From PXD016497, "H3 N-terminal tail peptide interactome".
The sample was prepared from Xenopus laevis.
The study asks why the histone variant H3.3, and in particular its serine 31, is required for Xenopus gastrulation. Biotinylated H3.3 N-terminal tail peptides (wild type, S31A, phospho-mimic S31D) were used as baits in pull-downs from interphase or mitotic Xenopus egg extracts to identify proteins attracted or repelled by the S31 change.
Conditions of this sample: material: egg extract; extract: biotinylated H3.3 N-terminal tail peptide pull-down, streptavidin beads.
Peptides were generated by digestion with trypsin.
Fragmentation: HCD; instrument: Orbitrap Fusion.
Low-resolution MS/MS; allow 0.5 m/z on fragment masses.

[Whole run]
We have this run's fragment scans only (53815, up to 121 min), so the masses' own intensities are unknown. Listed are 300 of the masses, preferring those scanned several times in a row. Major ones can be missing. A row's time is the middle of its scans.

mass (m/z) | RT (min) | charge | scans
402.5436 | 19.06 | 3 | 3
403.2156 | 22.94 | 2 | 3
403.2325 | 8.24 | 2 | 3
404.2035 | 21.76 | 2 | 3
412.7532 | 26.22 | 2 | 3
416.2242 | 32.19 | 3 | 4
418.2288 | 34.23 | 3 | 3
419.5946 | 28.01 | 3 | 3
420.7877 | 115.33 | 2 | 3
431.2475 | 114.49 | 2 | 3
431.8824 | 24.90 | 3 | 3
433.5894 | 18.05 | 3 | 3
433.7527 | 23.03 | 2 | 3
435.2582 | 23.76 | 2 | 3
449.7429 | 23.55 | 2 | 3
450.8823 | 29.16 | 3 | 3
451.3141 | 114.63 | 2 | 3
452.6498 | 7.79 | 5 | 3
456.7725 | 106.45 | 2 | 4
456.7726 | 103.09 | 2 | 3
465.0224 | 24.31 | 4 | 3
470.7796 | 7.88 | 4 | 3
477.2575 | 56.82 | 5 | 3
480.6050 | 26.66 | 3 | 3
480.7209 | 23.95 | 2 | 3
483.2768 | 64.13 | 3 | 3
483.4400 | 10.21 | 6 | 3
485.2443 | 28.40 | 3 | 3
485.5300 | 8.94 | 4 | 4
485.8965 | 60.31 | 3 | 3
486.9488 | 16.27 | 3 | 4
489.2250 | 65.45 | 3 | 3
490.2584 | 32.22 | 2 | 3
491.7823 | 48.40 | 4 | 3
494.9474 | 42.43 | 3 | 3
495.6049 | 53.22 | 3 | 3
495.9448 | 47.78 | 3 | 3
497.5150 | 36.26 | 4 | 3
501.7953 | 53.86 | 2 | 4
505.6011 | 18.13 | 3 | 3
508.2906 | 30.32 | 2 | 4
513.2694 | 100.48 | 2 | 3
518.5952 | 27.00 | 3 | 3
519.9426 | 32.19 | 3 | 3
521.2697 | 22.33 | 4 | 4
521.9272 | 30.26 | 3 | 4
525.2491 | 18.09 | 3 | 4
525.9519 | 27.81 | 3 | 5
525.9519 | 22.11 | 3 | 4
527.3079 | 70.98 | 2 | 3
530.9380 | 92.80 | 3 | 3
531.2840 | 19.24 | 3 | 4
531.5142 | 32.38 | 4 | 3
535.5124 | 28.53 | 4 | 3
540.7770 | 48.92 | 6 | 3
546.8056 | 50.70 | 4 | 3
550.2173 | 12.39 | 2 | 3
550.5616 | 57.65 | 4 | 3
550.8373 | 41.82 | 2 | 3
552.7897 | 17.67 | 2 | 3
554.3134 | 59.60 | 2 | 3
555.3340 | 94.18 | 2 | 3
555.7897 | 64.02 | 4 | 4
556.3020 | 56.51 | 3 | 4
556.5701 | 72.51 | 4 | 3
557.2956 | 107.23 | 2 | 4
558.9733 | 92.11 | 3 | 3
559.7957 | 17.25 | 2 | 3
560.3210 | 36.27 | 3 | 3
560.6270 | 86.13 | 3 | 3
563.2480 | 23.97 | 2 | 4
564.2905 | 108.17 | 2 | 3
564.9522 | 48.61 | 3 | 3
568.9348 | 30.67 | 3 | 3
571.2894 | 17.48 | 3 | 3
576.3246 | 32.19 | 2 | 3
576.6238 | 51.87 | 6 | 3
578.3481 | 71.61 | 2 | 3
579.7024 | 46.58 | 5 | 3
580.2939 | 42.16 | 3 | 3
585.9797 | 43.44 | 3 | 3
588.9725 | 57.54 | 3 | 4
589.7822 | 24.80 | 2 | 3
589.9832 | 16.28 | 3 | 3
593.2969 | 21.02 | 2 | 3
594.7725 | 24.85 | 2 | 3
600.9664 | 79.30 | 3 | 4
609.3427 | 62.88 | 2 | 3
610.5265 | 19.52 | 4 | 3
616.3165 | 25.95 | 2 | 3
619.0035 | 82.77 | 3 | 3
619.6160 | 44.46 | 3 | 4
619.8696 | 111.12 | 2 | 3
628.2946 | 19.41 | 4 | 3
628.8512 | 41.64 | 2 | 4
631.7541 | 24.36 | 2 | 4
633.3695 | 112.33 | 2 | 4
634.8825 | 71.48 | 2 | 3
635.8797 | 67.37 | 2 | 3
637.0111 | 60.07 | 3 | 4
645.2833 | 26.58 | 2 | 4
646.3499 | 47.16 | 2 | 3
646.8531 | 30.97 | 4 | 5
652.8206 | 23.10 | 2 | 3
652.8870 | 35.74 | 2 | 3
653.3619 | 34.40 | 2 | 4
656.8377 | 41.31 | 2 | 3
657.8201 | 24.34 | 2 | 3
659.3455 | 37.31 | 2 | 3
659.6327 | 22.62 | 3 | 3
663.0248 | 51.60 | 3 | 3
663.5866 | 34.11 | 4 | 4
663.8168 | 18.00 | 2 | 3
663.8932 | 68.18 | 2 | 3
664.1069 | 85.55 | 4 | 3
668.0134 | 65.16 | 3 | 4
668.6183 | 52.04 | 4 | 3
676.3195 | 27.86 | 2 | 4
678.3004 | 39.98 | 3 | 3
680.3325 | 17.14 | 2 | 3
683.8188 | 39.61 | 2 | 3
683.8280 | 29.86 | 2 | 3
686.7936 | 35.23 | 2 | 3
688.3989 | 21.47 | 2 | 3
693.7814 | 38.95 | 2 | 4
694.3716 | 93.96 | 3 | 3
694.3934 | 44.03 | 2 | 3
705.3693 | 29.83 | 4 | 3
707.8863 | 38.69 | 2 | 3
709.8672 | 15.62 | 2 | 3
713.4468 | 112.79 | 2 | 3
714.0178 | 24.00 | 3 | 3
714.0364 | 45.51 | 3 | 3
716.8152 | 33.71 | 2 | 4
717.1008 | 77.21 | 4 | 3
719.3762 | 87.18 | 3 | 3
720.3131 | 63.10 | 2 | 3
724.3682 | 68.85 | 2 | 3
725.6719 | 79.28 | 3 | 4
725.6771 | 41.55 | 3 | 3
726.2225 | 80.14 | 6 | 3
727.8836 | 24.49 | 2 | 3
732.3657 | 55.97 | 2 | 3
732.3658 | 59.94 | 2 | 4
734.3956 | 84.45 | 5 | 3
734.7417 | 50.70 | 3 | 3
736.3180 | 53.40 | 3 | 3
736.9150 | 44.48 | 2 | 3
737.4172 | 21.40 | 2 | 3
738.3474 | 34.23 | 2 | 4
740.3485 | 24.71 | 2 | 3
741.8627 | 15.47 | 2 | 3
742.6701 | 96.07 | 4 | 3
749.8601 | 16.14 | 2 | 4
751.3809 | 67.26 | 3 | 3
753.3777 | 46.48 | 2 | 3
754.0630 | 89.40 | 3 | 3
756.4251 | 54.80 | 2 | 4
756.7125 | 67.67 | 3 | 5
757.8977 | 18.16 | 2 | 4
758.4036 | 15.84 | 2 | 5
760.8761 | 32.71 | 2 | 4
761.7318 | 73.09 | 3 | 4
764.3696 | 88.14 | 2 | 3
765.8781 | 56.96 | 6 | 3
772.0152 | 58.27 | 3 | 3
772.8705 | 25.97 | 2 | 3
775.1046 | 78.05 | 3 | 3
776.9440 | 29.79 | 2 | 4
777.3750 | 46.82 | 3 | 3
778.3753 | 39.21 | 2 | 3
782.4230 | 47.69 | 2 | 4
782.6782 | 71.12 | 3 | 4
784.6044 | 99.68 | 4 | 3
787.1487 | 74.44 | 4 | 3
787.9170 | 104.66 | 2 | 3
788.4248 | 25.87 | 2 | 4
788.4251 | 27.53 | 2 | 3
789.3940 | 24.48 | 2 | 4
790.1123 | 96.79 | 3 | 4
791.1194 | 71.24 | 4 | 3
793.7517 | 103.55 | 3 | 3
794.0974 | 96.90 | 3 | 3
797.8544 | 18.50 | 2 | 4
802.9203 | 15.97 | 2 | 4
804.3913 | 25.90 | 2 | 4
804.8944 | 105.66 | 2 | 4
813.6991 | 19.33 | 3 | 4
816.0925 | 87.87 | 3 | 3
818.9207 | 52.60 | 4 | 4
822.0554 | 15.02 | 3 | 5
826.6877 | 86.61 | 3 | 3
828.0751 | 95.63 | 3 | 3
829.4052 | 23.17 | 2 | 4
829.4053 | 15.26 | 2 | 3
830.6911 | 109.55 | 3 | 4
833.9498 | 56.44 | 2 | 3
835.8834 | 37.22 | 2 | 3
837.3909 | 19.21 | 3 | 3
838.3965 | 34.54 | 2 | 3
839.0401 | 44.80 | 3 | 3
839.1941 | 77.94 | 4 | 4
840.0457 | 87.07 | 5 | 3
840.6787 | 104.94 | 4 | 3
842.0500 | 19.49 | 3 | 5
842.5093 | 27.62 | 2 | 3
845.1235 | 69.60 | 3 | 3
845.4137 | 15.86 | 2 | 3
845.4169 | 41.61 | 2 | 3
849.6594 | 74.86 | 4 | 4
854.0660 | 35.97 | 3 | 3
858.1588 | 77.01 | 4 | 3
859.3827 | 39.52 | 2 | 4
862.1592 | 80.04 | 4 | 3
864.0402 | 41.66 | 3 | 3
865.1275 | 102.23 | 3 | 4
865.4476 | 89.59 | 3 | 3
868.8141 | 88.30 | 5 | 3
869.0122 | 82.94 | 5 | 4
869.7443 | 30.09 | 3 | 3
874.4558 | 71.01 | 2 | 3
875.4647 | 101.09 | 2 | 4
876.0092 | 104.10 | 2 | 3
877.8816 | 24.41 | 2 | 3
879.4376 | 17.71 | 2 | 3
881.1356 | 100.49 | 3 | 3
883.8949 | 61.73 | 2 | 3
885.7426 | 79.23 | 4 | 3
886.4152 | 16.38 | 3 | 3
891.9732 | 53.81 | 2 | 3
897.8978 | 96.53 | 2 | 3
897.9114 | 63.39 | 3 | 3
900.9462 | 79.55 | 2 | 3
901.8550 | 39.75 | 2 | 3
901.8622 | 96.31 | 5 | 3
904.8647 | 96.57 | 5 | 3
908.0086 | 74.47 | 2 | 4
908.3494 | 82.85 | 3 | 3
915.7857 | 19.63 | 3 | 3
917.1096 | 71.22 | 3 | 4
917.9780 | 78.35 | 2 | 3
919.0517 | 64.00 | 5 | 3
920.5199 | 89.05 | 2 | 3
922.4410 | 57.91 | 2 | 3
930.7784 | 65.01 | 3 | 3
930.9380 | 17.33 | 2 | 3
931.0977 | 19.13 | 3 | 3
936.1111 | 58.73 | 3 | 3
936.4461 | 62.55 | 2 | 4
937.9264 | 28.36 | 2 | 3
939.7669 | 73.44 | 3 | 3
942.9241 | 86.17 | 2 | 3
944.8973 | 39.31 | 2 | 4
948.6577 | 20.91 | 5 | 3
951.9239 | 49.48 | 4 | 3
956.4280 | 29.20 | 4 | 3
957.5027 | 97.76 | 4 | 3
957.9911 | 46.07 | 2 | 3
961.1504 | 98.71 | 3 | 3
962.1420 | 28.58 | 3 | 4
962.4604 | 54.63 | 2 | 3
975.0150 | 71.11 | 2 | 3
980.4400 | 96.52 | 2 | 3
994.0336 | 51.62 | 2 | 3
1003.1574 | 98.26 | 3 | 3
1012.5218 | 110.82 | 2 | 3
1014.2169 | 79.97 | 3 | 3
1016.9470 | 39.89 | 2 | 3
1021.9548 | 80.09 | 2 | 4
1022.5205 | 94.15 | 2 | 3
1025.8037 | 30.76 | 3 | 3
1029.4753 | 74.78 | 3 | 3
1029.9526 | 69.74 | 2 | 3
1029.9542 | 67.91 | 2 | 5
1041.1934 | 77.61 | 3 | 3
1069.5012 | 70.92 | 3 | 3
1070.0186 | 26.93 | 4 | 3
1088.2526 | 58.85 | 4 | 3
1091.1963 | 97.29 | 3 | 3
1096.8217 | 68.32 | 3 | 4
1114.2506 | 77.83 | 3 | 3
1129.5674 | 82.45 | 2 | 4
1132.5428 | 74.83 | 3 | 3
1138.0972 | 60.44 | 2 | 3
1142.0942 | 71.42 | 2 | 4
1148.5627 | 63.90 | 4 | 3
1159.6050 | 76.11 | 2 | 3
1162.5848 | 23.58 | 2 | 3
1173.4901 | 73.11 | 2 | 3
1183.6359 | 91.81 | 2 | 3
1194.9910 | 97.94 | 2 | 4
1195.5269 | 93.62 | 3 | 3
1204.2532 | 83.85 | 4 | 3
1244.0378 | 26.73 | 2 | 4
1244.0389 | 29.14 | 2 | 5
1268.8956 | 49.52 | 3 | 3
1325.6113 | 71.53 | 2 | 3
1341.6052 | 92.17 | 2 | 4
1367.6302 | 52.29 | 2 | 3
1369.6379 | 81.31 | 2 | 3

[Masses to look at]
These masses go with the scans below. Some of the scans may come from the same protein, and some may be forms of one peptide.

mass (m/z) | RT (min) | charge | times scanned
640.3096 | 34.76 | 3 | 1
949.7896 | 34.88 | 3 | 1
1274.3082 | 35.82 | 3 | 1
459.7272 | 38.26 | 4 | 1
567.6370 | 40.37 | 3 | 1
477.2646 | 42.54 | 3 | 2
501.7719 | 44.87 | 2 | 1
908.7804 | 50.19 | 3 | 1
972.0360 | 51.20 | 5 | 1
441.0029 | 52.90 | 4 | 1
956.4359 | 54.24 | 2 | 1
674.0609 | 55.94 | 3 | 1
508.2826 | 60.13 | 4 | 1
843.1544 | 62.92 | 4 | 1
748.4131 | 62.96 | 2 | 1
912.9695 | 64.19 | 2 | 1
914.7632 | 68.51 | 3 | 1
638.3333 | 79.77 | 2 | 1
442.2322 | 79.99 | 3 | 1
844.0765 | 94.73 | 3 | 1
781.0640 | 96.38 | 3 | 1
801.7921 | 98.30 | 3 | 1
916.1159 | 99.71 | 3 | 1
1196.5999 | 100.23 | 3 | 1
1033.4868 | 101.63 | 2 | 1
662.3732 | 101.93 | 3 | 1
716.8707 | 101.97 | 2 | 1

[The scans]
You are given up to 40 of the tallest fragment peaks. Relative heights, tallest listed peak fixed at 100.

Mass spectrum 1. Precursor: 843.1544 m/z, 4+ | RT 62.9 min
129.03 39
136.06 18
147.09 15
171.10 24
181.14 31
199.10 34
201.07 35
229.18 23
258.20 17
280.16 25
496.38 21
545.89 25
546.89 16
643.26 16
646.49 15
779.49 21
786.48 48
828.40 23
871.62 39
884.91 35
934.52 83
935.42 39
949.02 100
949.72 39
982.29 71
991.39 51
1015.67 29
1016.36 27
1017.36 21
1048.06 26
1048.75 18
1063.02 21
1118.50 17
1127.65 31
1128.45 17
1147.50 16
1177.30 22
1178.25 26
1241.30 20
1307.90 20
Best candidate: IDPTVTMMQVEEKPDVTYSDVGGCKEQIEK [99%]
Identified fragments:
129.03 39 y1-H2O
136.06 18 immonium Y
147.09 15 y1
171.10 24 unknown
181.14 31 unknown
199.10 34 unknown
201.07 35 a2
229.18 23 b2
258.20 17 y2-H2O
280.16 25 unknown
496.38 21 y9++
545.89 25 y10++
546.89 16 unknown
643.26 16 unknown
646.49 15 y5
779.49 21 unknown
786.48 48 unknown
828.40 23 y15++
871.62 39 y23+++
884.91 35 unknown
934.52 83 y8
935.42 39 y8 M+1
949.02 100 y25+++ or b17-H2O++
949.72 39 unknown
982.29 71 y26+++
991.39 51 y9
1015.67 29 y27+++
1016.36 27 unknown
1017.36 21 unknown
1048.06 26 y28+++
1048.75 18 unknown
1063.02 21 y19++
1118.50 17 y20-H2O++
1127.65 31 y20++
1128.45 17 unknown
1147.50 16 unknown
1177.30 22 y21++
1178.25 26 unknown
1241.30 20 y22++
1307.90 20 unknown

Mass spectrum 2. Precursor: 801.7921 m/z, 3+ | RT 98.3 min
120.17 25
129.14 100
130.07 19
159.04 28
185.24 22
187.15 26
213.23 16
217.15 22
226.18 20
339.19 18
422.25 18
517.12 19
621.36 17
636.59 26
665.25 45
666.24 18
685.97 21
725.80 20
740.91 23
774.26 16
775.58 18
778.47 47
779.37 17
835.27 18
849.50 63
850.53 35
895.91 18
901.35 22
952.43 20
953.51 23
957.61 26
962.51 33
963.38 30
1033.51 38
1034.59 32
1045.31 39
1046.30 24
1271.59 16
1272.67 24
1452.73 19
Best candidate: SVKPQILSVFGDVALAIGGEFKK [99%]
Identified fragments:
120.17 25 immonium F
129.14 100 y1-H2O
130.07 19 unknown
159.04 28 a2
185.24 22 unknown
187.15 26 b2
213.23 16 unknown
217.15 22 unknown
226.18 20 unknown
339.19 18 unknown
422.25 18 y3
517.12 19 unknown
621.36 17 unknown
636.59 26 b12++
665.25 45 y6
666.24 18 y6 M+1
685.97 21 b13++
725.80 20 unknown
740.91 23 unknown
774.26 16 unknown
775.58 18 unknown
778.47 47 y7
779.37 17 y7 M+1
835.27 18 unknown
849.50 63 y8
850.53 35 y8 M+1
895.91 18 unknown
901.35 22 unknown
952.43 20 b9
953.51 23 unknown
957.61 26 unknown
962.51 33 y9
963.38 30 unknown
1033.51 38 y10
1034.59 32 unknown
1045.31 39 y20++
1046.30 24 unknown
1271.59 16 b12
1272.67 24 unknown
1452.73 19 unknown

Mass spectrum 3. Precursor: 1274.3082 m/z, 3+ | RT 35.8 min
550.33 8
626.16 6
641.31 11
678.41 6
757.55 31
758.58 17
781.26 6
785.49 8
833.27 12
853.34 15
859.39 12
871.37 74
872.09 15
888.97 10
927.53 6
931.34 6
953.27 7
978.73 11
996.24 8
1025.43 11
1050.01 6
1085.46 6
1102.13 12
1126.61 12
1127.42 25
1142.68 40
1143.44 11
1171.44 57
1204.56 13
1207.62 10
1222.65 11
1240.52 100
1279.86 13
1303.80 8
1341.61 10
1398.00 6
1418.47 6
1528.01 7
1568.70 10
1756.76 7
Best candidate: no confident match

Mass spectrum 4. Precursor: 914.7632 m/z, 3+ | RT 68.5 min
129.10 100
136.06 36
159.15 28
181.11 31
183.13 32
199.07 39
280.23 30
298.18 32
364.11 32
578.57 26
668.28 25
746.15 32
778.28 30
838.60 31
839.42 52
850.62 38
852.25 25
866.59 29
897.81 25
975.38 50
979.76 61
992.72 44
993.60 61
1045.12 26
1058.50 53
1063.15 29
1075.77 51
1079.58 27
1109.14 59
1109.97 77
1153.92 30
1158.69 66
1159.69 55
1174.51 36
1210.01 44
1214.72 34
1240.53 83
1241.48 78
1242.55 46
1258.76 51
Best candidate: IDPTVTMMQVEEKPDVTYSDVGGCK [90%]
Identified fragments:
129.10 100 y1-H2O
136.06 36 immonium Y
159.15 28 unknown
181.11 31 unknown
183.13 32 unknown
199.07 39 unknown
280.23 30 unknown
298.18 32 a3
364.11 32 y4
578.57 26 y6
668.28 25 unknown
746.15 32 unknown
778.28 30 unknown
838.60 31 unknown
839.42 52 unknown
850.62 38 unknown
852.25 25 unknown
866.59 29 unknown
897.81 25 unknown
975.38 50 unknown
979.76 61 unknown
992.72 44 y18++
993.60 61 unknown
1045.12 26 unknown
1058.50 53 y19++
1063.15 29 unknown
1075.77 51 unknown
1079.58 27 unknown
1109.14 59 y20++
1109.97 77 unknown
1153.92 30 unknown
1158.69 66 y21++
1159.69 55 unknown
1174.51 36 unknown
1210.01 44 unknown
1214.72 34 unknown
1240.53 83 y12
1241.48 78 y12 M+1
1242.55 46 unknown
1258.76 51 unknown

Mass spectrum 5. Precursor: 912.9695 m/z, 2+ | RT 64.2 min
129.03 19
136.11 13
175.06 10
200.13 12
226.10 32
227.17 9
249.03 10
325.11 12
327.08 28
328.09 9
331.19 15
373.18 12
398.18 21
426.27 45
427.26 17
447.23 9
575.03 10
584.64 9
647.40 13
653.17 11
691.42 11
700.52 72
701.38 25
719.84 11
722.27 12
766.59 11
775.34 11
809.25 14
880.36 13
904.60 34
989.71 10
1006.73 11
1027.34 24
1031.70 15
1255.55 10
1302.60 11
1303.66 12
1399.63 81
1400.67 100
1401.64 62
Best candidate: TPQVPPAQQMLNFPEK [90%]
Identified fragments:
129.03 19 y1-H2O
136.11 13 unknown
175.06 10 unknown
200.13 12 unknown
226.10 32 unknown
227.17 9 unknown
249.03 10 unknown
325.11 12 unknown
327.08 28 b3
328.09 9 unknown
331.19 15 unknown
373.18 12 y3
398.18 21 a4
426.27 45 b4
427.26 17 b4 M+1
447.23 9 unknown
575.03 10 unknown
584.64 9 unknown
647.40 13 unknown
653.17 11 unknown
691.42 11 b7
700.52 72 y12++
701.38 25 unknown
719.84 11 unknown
722.27 12 unknown
766.59 11 unknown
775.34 11 unknown
809.25 14 unknown
880.36 13 unknown
904.60 34 unknown
989.71 10 unknown
1006.73 11 y8
1027.34 24 unknown
1031.70 15 unknown
1255.55 10 unknown
1302.60 11 y11
1303.66 12 unknown
1399.63 81 y12
1400.67 100 unknown
1401.64 62 unknown

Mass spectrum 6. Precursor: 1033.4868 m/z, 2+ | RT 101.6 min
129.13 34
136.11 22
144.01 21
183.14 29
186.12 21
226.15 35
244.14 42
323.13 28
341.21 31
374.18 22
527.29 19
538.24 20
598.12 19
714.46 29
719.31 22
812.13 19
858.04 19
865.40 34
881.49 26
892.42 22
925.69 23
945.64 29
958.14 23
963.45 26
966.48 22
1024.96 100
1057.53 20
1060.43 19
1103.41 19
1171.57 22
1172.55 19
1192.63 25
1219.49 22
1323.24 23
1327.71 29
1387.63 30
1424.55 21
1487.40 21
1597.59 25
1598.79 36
Best candidate: QPNEPIDLYMVEVMEMK [90%]
Identified fragments:
129.13 34 y1-H2O
136.11 22 immonium Y
144.01 21 unknown
183.14 29 unknown
186.12 21 unknown
226.15 35 b2
244.14 42 unknown
323.13 28 b3-NH3
341.21 31 unknown
374.18 22 unknown
527.29 19 unknown
538.24 20 y4
598.12 19 unknown
714.46 29 unknown
719.31 22 unknown
812.13 19 unknown
858.04 19 unknown
865.40 34 y7
881.49 26 unknown
892.42 22 unknown
925.69 23 unknown
945.64 29 unknown
958.14 23 unknown
963.45 26 unknown
966.48 22 unknown
1024.96 100 precursor-H2O++
1057.53 20 unknown
1060.43 19 unknown
1103.41 19 unknown
1171.57 22 unknown
1172.55 19 unknown
1192.63 25 unknown
1219.49 22 unknown
1323.24 23 unknown
1327.71 29 unknown
1387.63 30 y11
1424.55 21 unknown
1487.40 21 unknown
1597.59 25 y13
1598.79 36 unknown

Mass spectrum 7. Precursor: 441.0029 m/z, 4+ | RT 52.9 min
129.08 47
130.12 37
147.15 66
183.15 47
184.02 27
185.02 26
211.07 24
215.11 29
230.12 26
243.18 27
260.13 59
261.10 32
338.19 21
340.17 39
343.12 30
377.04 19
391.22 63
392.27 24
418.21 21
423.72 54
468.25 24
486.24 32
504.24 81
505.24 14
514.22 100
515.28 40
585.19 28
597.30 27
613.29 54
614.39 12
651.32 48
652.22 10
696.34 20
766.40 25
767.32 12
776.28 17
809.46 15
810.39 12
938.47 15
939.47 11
Best candidate: VREEVPLELVEAHIK [99%]
Identified fragments:
129.08 47 y1-H2O or b2++
130.12 37 unknown
147.15 66 y1
183.15 47 unknown
184.02 27 unknown
185.02 26 unknown
211.07 24 unknown
215.11 29 unknown
230.12 26 unknown
243.18 27 y2-NH3
260.13 59 y2
261.10 32 unknown
338.19 21 unknown
340.17 39 unknown
343.12 30 unknown
377.04 19 unknown
391.22 63 unknown
392.27 24 unknown
418.21 21 unknown
423.72 54 unknown
468.25 24 y4
486.24 32 a4
504.24 81 unknown
505.24 14 unknown
514.22 100 b4
515.28 40 b4 M+1
585.19 28 unknown
597.30 27 y5
613.29 54 b5
614.39 12 b5 M+1
651.32 48 unknown
652.22 10 unknown
696.34 20 y6
766.40 25 unknown
767.32 12 unknown
776.28 17 unknown
809.46 15 y7
810.39 12 unknown
938.47 15 y8
939.47 11 y8 M+1

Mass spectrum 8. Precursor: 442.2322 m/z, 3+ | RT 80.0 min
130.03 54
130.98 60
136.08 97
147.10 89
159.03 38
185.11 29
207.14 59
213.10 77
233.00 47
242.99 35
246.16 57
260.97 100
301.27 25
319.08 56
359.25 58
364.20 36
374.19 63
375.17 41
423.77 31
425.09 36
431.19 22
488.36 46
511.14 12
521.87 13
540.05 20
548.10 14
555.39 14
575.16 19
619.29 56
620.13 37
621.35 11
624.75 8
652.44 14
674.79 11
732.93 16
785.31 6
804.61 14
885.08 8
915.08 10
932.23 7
Best candidate: SAAYEALMEIVK [99%]
Identified fragments:
130.03 54 unknown
130.98 60 a2
136.08 97 immonium Y
147.10 89 y1
159.03 38 b2
185.11 29 unknown
207.14 59 unknown
213.10 77 unknown
233.00 47 unknown
242.99 35 unknown
246.16 57 y2
260.97 100 unknown
301.27 25 unknown
319.08 56 unknown
359.25 58 y3
364.20 36 unknown
374.19 63 unknown
375.17 41 unknown
423.77 31 unknown
425.09 36 unknown
431.19 22 unknown
488.36 46 y4
511.14 12 unknown
521.87 13 unknown
540.05 20 b10++ or y9-NH3++
548.10 14 y9++
555.39 14 unknown
575.16 19 unknown
619.29 56 y5
620.13 37 unknown
621.35 11 unknown
624.75 8 unknown
652.44 14 unknown
674.79 11 unknown
732.93 16 unknown
785.31 6 y7-H2O
804.61 14 unknown
885.08 8 unknown
915.08 10 unknown
932.23 7 unknown

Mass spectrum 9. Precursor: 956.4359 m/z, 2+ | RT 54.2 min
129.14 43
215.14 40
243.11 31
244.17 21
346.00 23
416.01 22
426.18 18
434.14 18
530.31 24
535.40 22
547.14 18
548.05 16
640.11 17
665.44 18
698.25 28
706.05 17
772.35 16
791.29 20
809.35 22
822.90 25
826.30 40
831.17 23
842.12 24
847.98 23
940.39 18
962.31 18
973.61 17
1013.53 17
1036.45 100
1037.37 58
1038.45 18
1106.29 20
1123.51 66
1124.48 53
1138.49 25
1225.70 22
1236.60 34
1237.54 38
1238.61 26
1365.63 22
Best candidate: IESNCELSPIQYTDGDK [99%]
Identified fragments:
129.14 43 y1-H2O
215.14 40 a2
243.11 31 b2
244.17 21 unknown
346.00 23 unknown
416.01 22 unknown
426.18 18 b4-H2O
434.14 18 y4
530.31 24 b5-NH3
535.40 22 y5
547.14 18 b5
548.05 16 unknown
640.11 17 unknown
665.44 18 unknown
698.25 28 y6
706.05 17 unknown
772.35 16 b7-NH3
791.29 20 unknown
809.35 22 y7-NH3
822.90 25 unknown
826.30 40 y7
831.17 23 unknown
842.12 24 unknown
847.98 23 unknown
940.39 18 unknown
962.31 18 unknown
973.61 17 unknown
1013.53 17 unknown
1036.45 100 y9
1037.37 58 y9 M+1
1038.45 18 unknown
1106.29 20 unknown
1123.51 66 y10
1124.48 53 y10 M+1
1138.49 25 unknown
1225.70 22 unknown
1236.60 34 y11
1237.54 38 unknown
1238.61 26 unknown
1365.63 22 y12

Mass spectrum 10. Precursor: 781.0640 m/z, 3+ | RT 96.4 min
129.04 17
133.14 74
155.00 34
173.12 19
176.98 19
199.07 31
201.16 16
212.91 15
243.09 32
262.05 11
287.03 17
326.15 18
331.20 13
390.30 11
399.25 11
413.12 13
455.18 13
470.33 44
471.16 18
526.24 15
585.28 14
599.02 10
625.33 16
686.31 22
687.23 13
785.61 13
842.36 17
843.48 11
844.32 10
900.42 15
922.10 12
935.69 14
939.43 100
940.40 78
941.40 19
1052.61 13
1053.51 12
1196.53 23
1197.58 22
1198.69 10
Best candidate: ETIEAVEEMLGSLPGVTSVHSR [90%]
Identified fragments:
129.04 17 unknown
133.14 74 unknown
155.00 34 unknown
173.12 19 unknown
176.98 19 unknown
199.07 31 unknown
201.16 16 unknown
212.91 15 unknown
243.09 32 unknown
262.05 11 y2
287.03 17 unknown
326.15 18 b3-H2O
331.20 13 unknown
390.30 11 unknown
399.25 11 y3
413.12 13 unknown
455.18 13 b4-H2O
470.33 44 y9++
471.16 18 unknown
526.24 15 b5-H2O
585.28 14 y5
599.02 10 y12++
625.33 16 b6-H2O
686.31 22 y6
687.23 13 y6 M+1
785.61 13 y15++
842.36 17 y8
843.48 11 y8 M+1
844.32 10 unknown
900.42 15 unknown
922.10 12 unknown
935.69 14 unknown
939.43 100 y9
940.40 78 unknown
941.40 19 unknown
1052.61 13 y10
1053.51 12 unknown
1196.53 23 y12
1197.58 22 y12 M+1
1198.69 10 unknown

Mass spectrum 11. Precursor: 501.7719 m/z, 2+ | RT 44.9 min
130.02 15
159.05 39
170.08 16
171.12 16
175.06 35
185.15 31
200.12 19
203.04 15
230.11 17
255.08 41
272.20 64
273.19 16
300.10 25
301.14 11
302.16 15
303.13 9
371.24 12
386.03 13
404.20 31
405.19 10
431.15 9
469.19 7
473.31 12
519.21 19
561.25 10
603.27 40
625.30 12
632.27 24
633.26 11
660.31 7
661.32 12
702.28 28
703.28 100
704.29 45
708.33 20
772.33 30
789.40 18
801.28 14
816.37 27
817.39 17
Best candidate: WLAIDASAR [99%]
Identified fragments:
130.02 15 unknown
159.05 39 unknown
170.08 16 unknown
171.12 16 unknown
175.06 35 y1
185.15 31 unknown
200.12 19 unknown
203.04 15 unknown
230.11 17 unknown
255.08 41 unknown
272.20 64 a2
273.19 16 unknown
300.10 25 b2
301.14 11 unknown
302.16 15 unknown
303.13 9 unknown
371.24 12 b3
386.03 13 unknown
404.20 31 y4
405.19 10 y4 M+1
431.15 9 unknown
469.19 7 unknown
473.31 12 unknown
519.21 19 y5
561.25 10 unknown
603.27 40 unknown
625.30 12 unknown
632.27 24 y6
633.26 11 y6 M+1
660.31 7 unknown
661.32 12 unknown
702.28 28 unknown
703.28 100 y7
704.29 45 y7 M+1
708.33 20 unknown
772.33 30 unknown
789.40 18 unknown
801.28 14 unknown
816.37 27 y8
817.39 17 y8 M+1

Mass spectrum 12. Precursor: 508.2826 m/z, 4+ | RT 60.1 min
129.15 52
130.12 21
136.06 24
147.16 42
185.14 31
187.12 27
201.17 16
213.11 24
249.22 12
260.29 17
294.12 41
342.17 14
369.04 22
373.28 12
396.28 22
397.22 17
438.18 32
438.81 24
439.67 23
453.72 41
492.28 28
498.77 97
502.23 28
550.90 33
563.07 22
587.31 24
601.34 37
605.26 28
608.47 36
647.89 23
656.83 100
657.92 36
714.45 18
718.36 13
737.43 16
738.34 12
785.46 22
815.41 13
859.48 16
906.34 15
Best candidate: KIEFSLPDLEGRTHIFK [90%]
Identified fragments:
129.15 52 y1-H2O
130.12 21 unknown
136.06 24 unknown
147.16 42 y1
185.14 31 unknown
187.12 27 unknown
201.17 16 unknown
213.11 24 unknown
249.22 12 unknown
260.29 17 unknown
294.12 41 y2
342.17 14 unknown
369.04 22 unknown
373.28 12 unknown
396.28 22 unknown
397.22 17 unknown
438.18 32 y11+++
438.81 24 unknown
439.67 23 unknown
453.72 41 unknown
492.28 28 unknown
498.77 97 unknown
502.23 28 unknown
550.90 33 y9++
563.07 22 unknown
587.31 24 b5-H2O or b10++
601.34 37 unknown
605.26 28 b5
608.47 36 y10++
647.89 23 y11-H2O++
656.83 100 y11++
657.92 36 unknown
714.45 18 unknown
718.36 13 b6
737.43 16 unknown
738.34 12 unknown
785.46 22 unknown
815.41 13 b7
859.48 16 unknown
906.34 15 unknown

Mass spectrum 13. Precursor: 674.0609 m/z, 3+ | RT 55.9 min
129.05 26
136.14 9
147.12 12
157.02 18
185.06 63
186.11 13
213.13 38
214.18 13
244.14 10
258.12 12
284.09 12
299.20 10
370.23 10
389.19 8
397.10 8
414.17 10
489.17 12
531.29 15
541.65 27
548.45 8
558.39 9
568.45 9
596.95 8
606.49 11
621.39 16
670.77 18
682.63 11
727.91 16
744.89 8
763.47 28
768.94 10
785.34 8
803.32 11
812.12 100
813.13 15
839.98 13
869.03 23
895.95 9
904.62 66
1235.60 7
Best candidate: VLANPANSQVARVAAGLQIK [90%]
Identified fragments:
129.05 26 y1-H2O
136.14 9 unknown
147.12 12 y1
157.02 18 unknown
185.06 63 a2
186.11 13 unknown
213.13 38 b2
214.18 13 unknown
244.14 10 unknown
258.12 12 unknown
284.09 12 b3
299.20 10 unknown
370.23 10 y3-H2O or a4
389.19 8 unknown
397.10 8 unknown
414.17 10 unknown
489.17 12 unknown
531.29 15 unknown
541.65 27 y16+++
548.45 8 b6-H2O
558.39 9 y5
568.45 9 unknown
596.95 8 unknown
606.49 11 unknown
621.39 16 unknown
670.77 18 y13++
682.63 11 unknown
727.91 16 y14++
744.89 8 unknown
763.47 28 y15++
768.94 10 unknown
785.34 8 unknown
803.32 11 unknown
812.12 100 y16++
813.13 15 unknown
839.98 13 unknown
869.03 23 y17++
895.95 9 unknown
904.62 66 y18++
1235.60 7 unknown

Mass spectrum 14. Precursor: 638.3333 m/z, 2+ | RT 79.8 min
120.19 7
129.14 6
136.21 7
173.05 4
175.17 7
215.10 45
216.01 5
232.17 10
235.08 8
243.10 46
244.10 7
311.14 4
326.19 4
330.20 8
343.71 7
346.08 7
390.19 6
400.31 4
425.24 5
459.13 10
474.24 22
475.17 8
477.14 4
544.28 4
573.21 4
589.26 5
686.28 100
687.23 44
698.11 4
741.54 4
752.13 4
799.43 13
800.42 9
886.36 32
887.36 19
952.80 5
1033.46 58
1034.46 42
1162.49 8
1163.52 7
Best candidate: IEFSLPDLEGR [99%]
Identified fragments:
120.19 7 immonium F
129.14 6 unknown
136.21 7 unknown
173.05 4 unknown
175.17 7 y1
215.10 45 a2
216.01 5 unknown
232.17 10 y2
235.08 8 unknown
243.10 46 b2
244.10 7 unknown
311.14 4 unknown
326.19 4 unknown
330.20 8 unknown
343.71 7 y6++
346.08 7 unknown
390.19 6 b3
400.31 4 y7++
425.24 5 unknown
459.13 10 b4-H2O
474.24 22 y4
475.17 8 y4 M+1
477.14 4 b4
544.28 4 unknown
573.21 4 unknown
589.26 5 y5
686.28 100 y6
687.23 44 y6 M+1
698.11 4 unknown
741.54 4 unknown
752.13 4 unknown
799.43 13 y7
800.42 9 unknown
886.36 32 y8
887.36 19 y8 M+1
952.80 5 unknown
1033.46 58 y9
1034.46 42 y9 M+1
1162.49 8 y10
1163.52 7 unknown

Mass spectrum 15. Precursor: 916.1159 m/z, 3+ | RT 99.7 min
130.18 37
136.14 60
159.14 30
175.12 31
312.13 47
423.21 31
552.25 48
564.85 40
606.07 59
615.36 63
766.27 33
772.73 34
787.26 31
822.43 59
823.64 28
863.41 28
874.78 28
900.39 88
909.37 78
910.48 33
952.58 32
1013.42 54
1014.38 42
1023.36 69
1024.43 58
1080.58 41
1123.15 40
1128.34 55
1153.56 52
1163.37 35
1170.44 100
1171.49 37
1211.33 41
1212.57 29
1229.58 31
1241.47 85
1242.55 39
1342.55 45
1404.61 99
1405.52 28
Best candidate: NSDRQWLIDTLYAFNSGNVETFR [99%]
Identified fragments:
130.18 37 unknown
136.14 60 immonium Y
159.14 30 unknown
175.12 31 y1
312.13 47 unknown
423.21 31 y3
552.25 48 y4
564.85 40 b9++
606.07 59 unknown
615.36 63 b10++
766.27 33 unknown
772.73 34 unknown
787.26 31 b6
822.43 59 y7
823.64 28 unknown
863.41 28 unknown
874.78 28 unknown
900.39 88 b7
909.37 78 y8
910.48 33 y8 M+1
952.58 32 unknown
1013.42 54 b8
1014.38 42 b8 M+1
1023.36 69 y9
1024.43 58 unknown
1080.58 41 unknown
1123.15 40 unknown
1128.34 55 unknown
1153.56 52 unknown
1163.37 35 unknown
1170.44 100 y10
1171.49 37 y10 M+1
1211.33 41 unknown
1212.57 29 unknown
1229.58 31 b10
1241.47 85 y11
1242.55 39 y11 M+1
1342.55 45 b11
1404.61 99 y12
1405.52 28 y12 M+1

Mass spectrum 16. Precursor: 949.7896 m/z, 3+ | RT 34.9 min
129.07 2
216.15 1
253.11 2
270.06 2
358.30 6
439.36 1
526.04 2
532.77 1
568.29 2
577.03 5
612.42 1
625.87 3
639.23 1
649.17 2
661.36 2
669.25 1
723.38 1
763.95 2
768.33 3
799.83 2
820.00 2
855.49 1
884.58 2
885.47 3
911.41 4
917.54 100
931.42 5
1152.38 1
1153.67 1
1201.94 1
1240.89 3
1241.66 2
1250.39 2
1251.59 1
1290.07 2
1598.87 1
Best candidate: IRPETAPSETVSEEAPAAES[Phospho]PRSSLR [70%]; IRPETAPSETVSEEAPAAESPRS[Phospho]SLR [5%]; IRPETAPSETVSEEAPAAESPRSS[Phospho]LR [5%]
The peaks do not settle the modification site.
Identified fragments, assuming the first:
129.07 2 unknown
216.15 1 unknown
253.11 2 unknown
270.06 2 unknown
358.30 6 unknown
439.36 1 unknown
526.04 2 unknown
532.77 1 unknown
568.29 2 unknown
577.03 5 y11-H3PO4++
612.42 1 unknown
625.87 3 unknown
639.23 1 unknown
649.17 2 unknown
661.36 2 unknown
669.25 1 unknown
723.38 1 unknown
763.95 2 unknown
768.33 3 unknown
799.83 2 b15++
820.00 2 unknown
855.49 1 unknown
884.58 2 unknown
885.47 3 unknown
911.41 4 unknown
917.54 100 precursor-H3PO4+++
931.42 5 unknown
1152.38 1 unknown
1153.67 1 unknown
1201.94 1 unknown
1240.89 3 unknown
1241.66 2 unknown
1250.39 2 unknown
1251.59 1 unknown
1290.07 2 unknown
1598.87 1 unknown

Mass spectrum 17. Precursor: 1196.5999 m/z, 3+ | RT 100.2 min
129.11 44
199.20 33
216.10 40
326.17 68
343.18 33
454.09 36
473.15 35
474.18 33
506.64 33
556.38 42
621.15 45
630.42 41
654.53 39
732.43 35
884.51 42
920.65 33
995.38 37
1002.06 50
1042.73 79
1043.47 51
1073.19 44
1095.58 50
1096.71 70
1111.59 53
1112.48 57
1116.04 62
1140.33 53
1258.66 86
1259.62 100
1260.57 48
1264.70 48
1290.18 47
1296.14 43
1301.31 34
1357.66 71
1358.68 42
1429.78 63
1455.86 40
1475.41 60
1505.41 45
Best candidate: NTEEKPIEAVFVFPLDQDSAVYSFEATVEGKK [90%]
Identified fragments:
129.11 44 y1-H2O
199.20 33 unknown
216.10 40 b2
326.17 68 unknown
343.18 33 unknown
454.09 36 unknown
473.15 35 unknown
474.18 33 unknown
506.64 33 unknown
556.38 42 b10++
621.15 45 unknown
630.42 41 unknown
654.53 39 unknown
732.43 35 y7
884.51 42 unknown
920.65 33 unknown
995.38 37 unknown
1002.06 50 unknown
1042.73 79 y19++
1043.47 51 unknown
1073.19 44 unknown
1095.58 50 y10
1096.71 70 unknown
1111.59 53 b10
1112.48 57 unknown
1116.04 62 y20++ or b20++
1140.33 53 unknown
1258.66 86 y11 or b11
1259.62 100 unknown
1260.57 48 unknown
1264.70 48 unknown
1290.18 47 unknown
1296.14 43 unknown
1301.31 34 unknown
1357.66 71 y12 or b12
1358.68 42 unknown
1429.78 63 unknown
1455.86 40 unknown
1475.41 60 unknown
1505.41 45 unknown

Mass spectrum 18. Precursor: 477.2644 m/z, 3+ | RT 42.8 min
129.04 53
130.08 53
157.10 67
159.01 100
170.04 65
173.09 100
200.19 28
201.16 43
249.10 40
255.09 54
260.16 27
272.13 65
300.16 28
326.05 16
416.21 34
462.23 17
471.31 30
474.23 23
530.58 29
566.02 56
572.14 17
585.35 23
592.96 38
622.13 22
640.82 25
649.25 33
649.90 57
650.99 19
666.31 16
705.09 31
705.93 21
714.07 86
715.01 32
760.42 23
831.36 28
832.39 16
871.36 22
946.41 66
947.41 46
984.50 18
Compared with scan 11, this peptide measures about 427.24 Da heavier. The peaks in common include that scan's b2. Shifted by that mass: scan 11's y4 to 831.36 (y8 here), y5 to 946.41 (y9 here).
Best candidate: WLAIDASARGEIK [99%]
Identified fragments:
129.04 53 y1-H2O
130.08 53 unknown
157.10 67 unknown
159.01 100 immonium W
170.04 65 unknown
173.09 100 unknown
200.19 28 unknown
201.16 43 unknown
249.10 40 unknown
255.09 54 unknown
260.16 27 y2
272.13 65 a2
300.16 28 b2
326.05 16 unknown
416.21 34 y8++
462.23 17 unknown
471.31 30 precursor-H2O+++
474.23 23 y9++
530.58 29 y10++
566.02 56 y11++
572.14 17 unknown
585.35 23 y5-NH3
592.96 38 unknown
622.13 22 y12++
640.82 25 unknown
649.25 33 unknown
649.90 57 unknown
650.99 19 unknown
666.31 16 unknown
705.09 31 unknown
705.93 21 unknown
714.07 86 unknown
715.01 32 unknown
760.42 23 y7
831.36 28 y8
832.39 16 y8 M+1
871.36 22 unknown
946.41 66 y9
947.41 46 y9 M+1
984.50 18 b9

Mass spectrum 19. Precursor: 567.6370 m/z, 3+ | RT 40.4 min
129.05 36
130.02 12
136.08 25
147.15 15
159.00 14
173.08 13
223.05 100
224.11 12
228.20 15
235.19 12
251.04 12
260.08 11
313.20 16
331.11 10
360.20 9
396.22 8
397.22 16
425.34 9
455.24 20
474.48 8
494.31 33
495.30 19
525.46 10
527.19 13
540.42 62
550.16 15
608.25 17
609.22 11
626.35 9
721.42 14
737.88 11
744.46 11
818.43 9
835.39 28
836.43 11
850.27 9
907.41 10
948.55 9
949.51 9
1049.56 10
Best candidate: SYTASAATLNINPHLK [99%]
Identified fragments:
129.05 36 y1-H2O
130.02 12 unknown
136.08 25 immonium Y
147.15 15 y1
159.00 14 unknown
173.08 13 unknown
223.05 100 a2
224.11 12 unknown
228.20 15 unknown
235.19 12 unknown
251.04 12 b2
260.08 11 y2
313.20 16 unknown
331.11 10 unknown
360.20 9 unknown
396.22 8 unknown
397.22 16 y3
425.34 9 unknown
455.24 20 unknown
474.48 8 unknown
494.31 33 y4
495.30 19 unknown
525.46 10 y9++
527.19 13 unknown
540.42 62 unknown
550.16 15 unknown
608.25 17 y5
609.22 11 unknown
626.35 9 unknown
721.42 14 y6
737.88 11 unknown
744.46 11 unknown
818.43 9 y7-NH3
835.39 28 y7
836.43 11 y7 M+1
850.27 9 unknown
907.41 10 unknown
948.55 9 y8
949.51 9 unknown
1049.56 10 y9

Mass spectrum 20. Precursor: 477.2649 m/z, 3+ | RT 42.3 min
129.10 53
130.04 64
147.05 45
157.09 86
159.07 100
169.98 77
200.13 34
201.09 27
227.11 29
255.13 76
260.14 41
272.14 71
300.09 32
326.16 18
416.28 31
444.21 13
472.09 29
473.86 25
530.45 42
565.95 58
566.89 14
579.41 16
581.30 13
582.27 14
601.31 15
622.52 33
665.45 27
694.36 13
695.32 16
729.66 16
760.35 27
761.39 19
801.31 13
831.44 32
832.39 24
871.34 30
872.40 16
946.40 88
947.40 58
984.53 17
The same precursor as scan 18. Shared peaks include scan 18's y7, y8, y8++, y9, y9++, y10++, y11++ and y12++.
Best candidate: WLAIDASARGEIK [99%]
Identified fragments:
129.10 53 y1-H2O
130.04 64 unknown
147.05 45 y1
157.09 86 unknown
159.07 100 immonium W
169.98 77 unknown
200.13 34 unknown
201.09 27 unknown
227.11 29 unknown
255.13 76 unknown
260.14 41 y2
272.14 71 a2
300.09 32 b2
326.16 18 unknown
416.28 31 y8++
444.21 13 unknown
472.09 29 unknown
473.86 25 y9++
530.45 42 y10++
565.95 58 y11++
566.89 14 unknown
579.41 16 unknown
581.30 13 b5-H2O
582.27 14 b5-NH3
601.31 15 unknown
622.52 33 y12++
665.45 27 unknown
694.36 13 unknown
695.32 16 unknown
729.66 16 unknown
760.35 27 y7
761.39 19 unknown
801.31 13 unknown
831.44 32 y8
832.39 24 unknown
871.34 30 unknown
872.40 16 unknown
946.40 88 y9
947.40 58 y9 M+1
984.53 17 b9

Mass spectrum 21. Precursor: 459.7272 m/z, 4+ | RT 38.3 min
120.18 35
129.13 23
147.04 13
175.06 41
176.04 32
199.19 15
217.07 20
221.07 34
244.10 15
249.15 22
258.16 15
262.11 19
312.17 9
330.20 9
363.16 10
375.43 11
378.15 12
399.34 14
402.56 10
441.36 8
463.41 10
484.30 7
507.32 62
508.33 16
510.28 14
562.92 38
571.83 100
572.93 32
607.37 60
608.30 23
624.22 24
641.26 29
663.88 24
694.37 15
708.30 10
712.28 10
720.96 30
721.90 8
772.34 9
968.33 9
Best candidate: FTFNLAESERPTMHR [99%]
Identified fragments:
120.18 35 immonium F
129.13 23 unknown
147.04 13 unknown
175.06 41 y1
176.04 32 unknown
199.19 15 unknown
217.07 20 unknown
221.07 34 a2
244.10 15 unknown
249.15 22 b2
258.16 15 unknown
262.11 19 unknown
312.17 9 y2
330.20 9 unknown
363.16 10 unknown
375.43 11 unknown
378.15 12 b3-H2O
399.34 14 y6++ or y10-H2O+++
402.56 10 unknown
441.36 8 unknown
463.41 10 unknown
484.30 7 unknown
507.32 62 y8++
508.33 16 unknown
510.28 14 b4
562.92 38 unknown
571.83 100 y9++
572.93 32 unknown
607.37 60 y10++
608.30 23 unknown
624.22 24 y5-NH3
641.26 29 y5
663.88 24 y11++
694.37 15 b6
708.30 10 unknown
712.28 10 unknown
720.96 30 y12++
721.90 8 unknown
772.34 9 unknown
968.33 9 unknown

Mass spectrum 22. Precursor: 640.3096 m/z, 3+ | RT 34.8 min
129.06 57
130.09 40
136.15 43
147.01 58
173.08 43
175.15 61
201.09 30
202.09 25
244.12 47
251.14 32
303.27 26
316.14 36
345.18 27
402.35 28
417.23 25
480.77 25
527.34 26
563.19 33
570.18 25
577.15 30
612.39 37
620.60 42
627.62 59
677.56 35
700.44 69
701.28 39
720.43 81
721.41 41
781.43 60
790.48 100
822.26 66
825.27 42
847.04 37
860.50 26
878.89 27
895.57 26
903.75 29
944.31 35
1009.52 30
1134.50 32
Best candidate: LSDYSISNTTHPADLER [99%]
Identified fragments:
129.06 57 unknown
130.09 40 unknown
136.15 43 immonium Y
147.01 58 unknown
173.08 43 a2
175.15 61 y1
201.09 30 b2
202.09 25 unknown
244.12 47 unknown
251.14 32 unknown
303.27 26 unknown
316.14 36 b3
345.18 27 unknown
402.35 28 unknown
417.23 25 y3
480.77 25 unknown
527.34 26 unknown
563.19 33 unknown
570.18 25 unknown
577.15 30 y10++
612.39 37 unknown
620.60 42 y11++
627.62 59 unknown
677.56 35 y12++
700.44 69 y6
701.28 39 y6 M+1
720.43 81 unknown
721.41 41 unknown
781.43 60 unknown
790.48 100 unknown
822.26 66 unknown
825.27 42 unknown
847.04 37 unknown
860.50 26 unknown
878.89 27 unknown
895.57 26 unknown
903.75 29 y16++
944.31 35 unknown
1009.52 30 unknown
1134.50 32 unknown

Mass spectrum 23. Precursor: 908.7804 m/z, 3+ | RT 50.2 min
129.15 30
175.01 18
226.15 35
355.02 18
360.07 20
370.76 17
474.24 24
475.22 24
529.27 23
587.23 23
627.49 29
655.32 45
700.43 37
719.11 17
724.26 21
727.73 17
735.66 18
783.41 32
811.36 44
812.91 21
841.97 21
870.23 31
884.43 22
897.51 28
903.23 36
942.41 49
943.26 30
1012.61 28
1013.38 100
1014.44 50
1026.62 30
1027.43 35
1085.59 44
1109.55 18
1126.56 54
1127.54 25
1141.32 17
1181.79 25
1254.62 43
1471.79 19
Best candidate: KENALVQMADGNQAQLAMSHLNGQR [99%]
Identified fragments:
129.15 30 unknown
175.01 18 y1
226.15 35 unknown
355.02 18 unknown
360.07 20 y3
370.76 17 unknown
474.24 24 y4
475.22 24 unknown
529.27 23 unknown
587.23 23 y5
627.49 29 b12-H2O++
655.32 45 b6
700.43 37 b13++
719.11 17 unknown
724.26 21 y6
727.73 17 unknown
735.66 18 b14++
783.41 32 b7
811.36 44 y7
812.91 21 y15++
841.97 21 unknown
870.23 31 y16++
884.43 22 unknown
897.51 28 unknown
903.23 36 unknown
942.41 49 y8
943.26 30 y8 M+1
1012.61 28 unknown
1013.38 100 y9
1014.44 50 y9 M+1
1026.62 30 y19-H2O++
1027.43 35 unknown
1085.59 44 unknown
1109.55 18 y10-NH3
1126.56 54 y10
1127.54 25 y10 M+1
1141.32 17 y21++
1181.79 25 unknown
1254.62 43 y11
1471.79 19 unknown

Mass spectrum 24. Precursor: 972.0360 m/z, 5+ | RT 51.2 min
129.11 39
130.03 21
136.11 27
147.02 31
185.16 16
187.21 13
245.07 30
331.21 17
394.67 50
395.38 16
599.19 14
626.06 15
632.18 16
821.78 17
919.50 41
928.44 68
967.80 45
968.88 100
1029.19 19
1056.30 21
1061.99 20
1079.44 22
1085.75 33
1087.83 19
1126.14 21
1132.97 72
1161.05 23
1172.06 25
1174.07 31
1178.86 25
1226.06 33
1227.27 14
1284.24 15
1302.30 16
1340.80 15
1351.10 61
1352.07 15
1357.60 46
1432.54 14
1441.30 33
Best candidate: unknown

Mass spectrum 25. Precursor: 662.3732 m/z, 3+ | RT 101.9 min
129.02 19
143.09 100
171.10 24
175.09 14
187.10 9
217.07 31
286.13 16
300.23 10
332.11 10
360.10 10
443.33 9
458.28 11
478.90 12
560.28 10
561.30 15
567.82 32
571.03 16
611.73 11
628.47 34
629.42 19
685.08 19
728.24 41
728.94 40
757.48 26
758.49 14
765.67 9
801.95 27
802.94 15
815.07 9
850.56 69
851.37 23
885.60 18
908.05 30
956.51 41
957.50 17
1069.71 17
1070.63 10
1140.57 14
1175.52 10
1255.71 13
Best candidate: GIDPFSLDALAKEGIVALR [99%]
Identified fragments:
129.02 19 unknown
143.09 100 a2
171.10 24 b2
175.09 14 y1
187.10 9 unknown
217.07 31 unknown
286.13 16 b3
300.23 10 unknown
332.11 10 unknown
360.10 10 unknown
443.33 9 y8++
458.28 11 y4
478.90 12 y9++
560.28 10 unknown
561.30 15 unknown
567.82 32 y16+++
571.03 16 y11++
611.73 11 unknown
628.47 34 y6 or y12++
629.42 19 unknown
685.08 19 y13++
728.24 41 y14++
728.94 40 unknown
757.48 26 y7
758.49 14 y7 M+1
765.67 9 unknown
801.95 27 y15++
802.94 15 unknown
815.07 9 unknown
850.56 69 y16++
851.37 23 unknown
885.60 18 y8
908.05 30 y17++
956.51 41 y9
957.50 17 y9 M+1
1069.71 17 y10
1070.63 10 y10 M+1
1140.57 14 y11
1175.52 10 unknown
1255.71 13 y12

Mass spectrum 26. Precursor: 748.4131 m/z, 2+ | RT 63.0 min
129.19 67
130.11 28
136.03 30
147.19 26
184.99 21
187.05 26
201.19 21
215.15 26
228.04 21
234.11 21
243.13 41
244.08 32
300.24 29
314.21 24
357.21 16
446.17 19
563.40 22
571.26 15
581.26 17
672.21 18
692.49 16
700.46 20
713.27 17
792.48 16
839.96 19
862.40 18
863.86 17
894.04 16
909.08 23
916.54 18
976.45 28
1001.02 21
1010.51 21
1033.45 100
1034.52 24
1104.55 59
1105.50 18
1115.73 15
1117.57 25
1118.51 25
Best candidate: none found

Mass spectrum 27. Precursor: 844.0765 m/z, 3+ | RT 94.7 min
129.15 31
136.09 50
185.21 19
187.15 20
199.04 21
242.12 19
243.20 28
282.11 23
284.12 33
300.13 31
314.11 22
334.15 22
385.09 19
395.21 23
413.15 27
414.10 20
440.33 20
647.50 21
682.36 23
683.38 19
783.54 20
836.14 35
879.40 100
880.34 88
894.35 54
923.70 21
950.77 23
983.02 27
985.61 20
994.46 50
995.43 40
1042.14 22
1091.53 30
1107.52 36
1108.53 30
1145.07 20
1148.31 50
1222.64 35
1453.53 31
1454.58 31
Best candidate: ESTLEAIGYICQDIDPEQLQHK [90%]
Identified fragments:
129.15 31 y1-H2O
136.09 50 immonium Y
185.21 19 unknown
187.15 20 unknown
199.04 21 b2-H2O
242.12 19 unknown
243.20 28 unknown
282.11 23 unknown
284.12 33 y2
300.13 31 b3-H2O
314.11 22 unknown
334.15 22 unknown
385.09 19 unknown
395.21 23 y3-NH3
413.15 27 b4-H2O
414.10 20 unknown
440.33 20 y7++
647.50 21 unknown
682.36 23 unknown
683.38 19 unknown
783.54 20 unknown
836.14 35 unknown
879.40 100 y7
880.34 88 unknown
894.35 54 y15++
923.70 21 unknown
950.77 23 y16++
983.02 27 unknown
985.61 20 unknown
994.46 50 y8
995.43 40 y8 M+1
1042.14 22 unknown
1091.53 30 unknown
1107.52 36 y9
1108.53 30 y9 M+1
1145.07 20 unknown
1148.31 50 unknown
1222.64 35 y10
1453.53 31 y12
1454.58 31 y12 M+1

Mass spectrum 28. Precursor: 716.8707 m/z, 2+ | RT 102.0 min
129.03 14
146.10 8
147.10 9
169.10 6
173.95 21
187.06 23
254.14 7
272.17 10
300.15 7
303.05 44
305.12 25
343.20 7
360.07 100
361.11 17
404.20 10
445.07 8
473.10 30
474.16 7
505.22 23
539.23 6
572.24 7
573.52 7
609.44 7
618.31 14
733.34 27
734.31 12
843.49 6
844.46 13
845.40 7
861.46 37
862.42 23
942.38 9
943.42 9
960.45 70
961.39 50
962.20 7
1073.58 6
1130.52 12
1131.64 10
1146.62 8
Best candidate: [Acetyl]-MEGIVQDITVGTK [99%]
Identified fragments:
129.03 14 y1-H2O
146.10 8 a1
147.10 9 y1
169.10 6 unknown
173.95 21 b1
187.06 23 unknown
254.14 7 unknown
272.17 10 unknown
300.15 7 unknown
303.05 44 b2
305.12 25 y3
343.20 7 unknown
360.07 100 b3
361.11 17 b3 M+1
404.20 10 y4
445.07 8 a4
473.10 30 b4
474.16 7 b4 M+1
505.22 23 y5
539.23 6 unknown
572.24 7 b5
573.52 7 unknown
609.44 7 unknown
618.31 14 y6
733.34 27 y7
734.31 12 y7 M+1
843.49 6 y8-H2O
844.46 13 y8-NH3
845.40 7 y8-NH3 M+1
861.46 37 y8
862.42 23 y8 M+1
942.38 9 y9-H2O
943.42 9 unknown
960.45 70 y9
961.39 50 y9 M+1
962.20 7 unknown
1073.58 6 y10
1130.52 12 y11
1131.64 10 y11 M+1
1146.62 8 unknown

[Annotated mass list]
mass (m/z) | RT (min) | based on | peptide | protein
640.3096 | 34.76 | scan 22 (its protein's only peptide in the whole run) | LSDYSISNTTHPADLER | Uncharacterized protein LOC108711265 isoform X1 (A0A1L8GZR0) (rests on one peptide)
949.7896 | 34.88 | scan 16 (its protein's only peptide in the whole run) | IRPETAPSETVSEEAPAAES[Phospho]PRSSLR (uncertain) | LOC398822 protein (Q6PAZ7), if the peptide is right (rests on one peptide)
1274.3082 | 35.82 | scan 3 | no label | -
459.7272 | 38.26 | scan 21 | FTFNLAESERPTMHR | vwa5a.2.L
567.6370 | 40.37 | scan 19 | SYTASAATLNINPHLK | uba6.L
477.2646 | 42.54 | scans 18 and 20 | WLAIDASARGEIK | kpnb1
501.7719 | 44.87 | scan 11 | WLAIDASAR | kpnb1
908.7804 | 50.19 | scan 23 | KENALVQMADGNQAQLAMSHLNGQR | a variant or close relative of ptbp1.S
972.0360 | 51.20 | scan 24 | no label | -
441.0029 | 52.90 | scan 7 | VREEVPLELVEAHIK | smarcc1.L
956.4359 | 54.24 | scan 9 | IESNCELSPIQYTDGDK | vwa5a.2.L
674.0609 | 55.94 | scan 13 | VLANPANSQVARVAAGLQIK | kpnb1
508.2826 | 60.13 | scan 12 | KIEFSLPDLEGRTHIFK | psmc2
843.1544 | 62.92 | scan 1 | IDPTVTMMQVEEKPDVTYSDVGGCKEQIEK | psmc2
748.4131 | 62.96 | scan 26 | no label | -
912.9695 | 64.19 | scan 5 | TPQVPPAQQMLNFPEK | smarcc1.L
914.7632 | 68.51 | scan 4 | IDPTVTMMQVEEKPDVTYSDVGGCK | psmc2
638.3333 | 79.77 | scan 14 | IEFSLPDLEGR | psmc2
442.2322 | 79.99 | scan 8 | SAAYEALMEIVK | kpnb1
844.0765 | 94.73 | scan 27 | ESTLEAIGYICQDIDPEQLQHK | kpnb1
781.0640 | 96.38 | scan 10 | ETIEAVEEMLGSLPGVTSVHSR | psmd13.S
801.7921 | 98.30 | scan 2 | SVKPQILSVFGDVALAIGGEFKK | kpnb1
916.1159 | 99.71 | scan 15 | NSDRQWLIDTLYAFNSGNVETFR | psmd13.S
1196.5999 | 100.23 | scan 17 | NTEEKPIEAVFVFPLDQDSAVYSFEATVEGKK | vwa5a.2.L
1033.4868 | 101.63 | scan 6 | QPNEPIDLYMVEVMEMK | cct6a.L
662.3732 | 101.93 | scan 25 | GIDPFSLDALAKEGIVALR | cct6a.L
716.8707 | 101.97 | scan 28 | [Acetyl]-MEGIVQDITVGTK | ptbp1.S

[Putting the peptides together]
- Scans 1, 4, 12 and 14: 4 peptides of 26S proteasome regulatory subunit 7 (psmc2, P46472). These scans cover residues 157-186 and 340-356 of its 433 residues.
- Scans 2, 8, 11, 13, 18, 20 and 27: 6 peptides of Importin subunit beta (kpnb1, P52297). These scans cover residues 43-62, 80-92, 148-169, 526-537 and 708-730 of its 876 residues.
- Scans 5 and 7: 2 peptides of SWI/SNF related, matrix associated, actin dependent regulator of chromatin, subfamily c, member 1 L homeolog (smarcc1.L, Q7ZY22). These scans cover residues 672-687 and 824-838 of its 1226 residues.
- Scans 6 and 25: 2 peptides of T-complex protein 1 subunit zeta (cct6a.L, A0A1L8HG76). These scans cover residues 181-197 and 296-314 of its 531 residues.
- Scans 9, 17 and 21: 3 peptides of MGC83495 protein (vwa5a.2.L, Q6IND5). These scans cover residues 42-73, 194-210 and 531-545 of its 861 residues.
- Scans 10 and 15: 2 peptides of 26S proteasome non-ATPase regulatory subunit 13 (psmd13.S, Q66IX2). These scans cover residues 135-156 and 229-251 of its 378 residues.
- Scans 23 and 28: 2 peptides of Polypyrimidine tract-binding protein 1 (ptbp1.S, A0A8J0TSL9) or of its close relatives.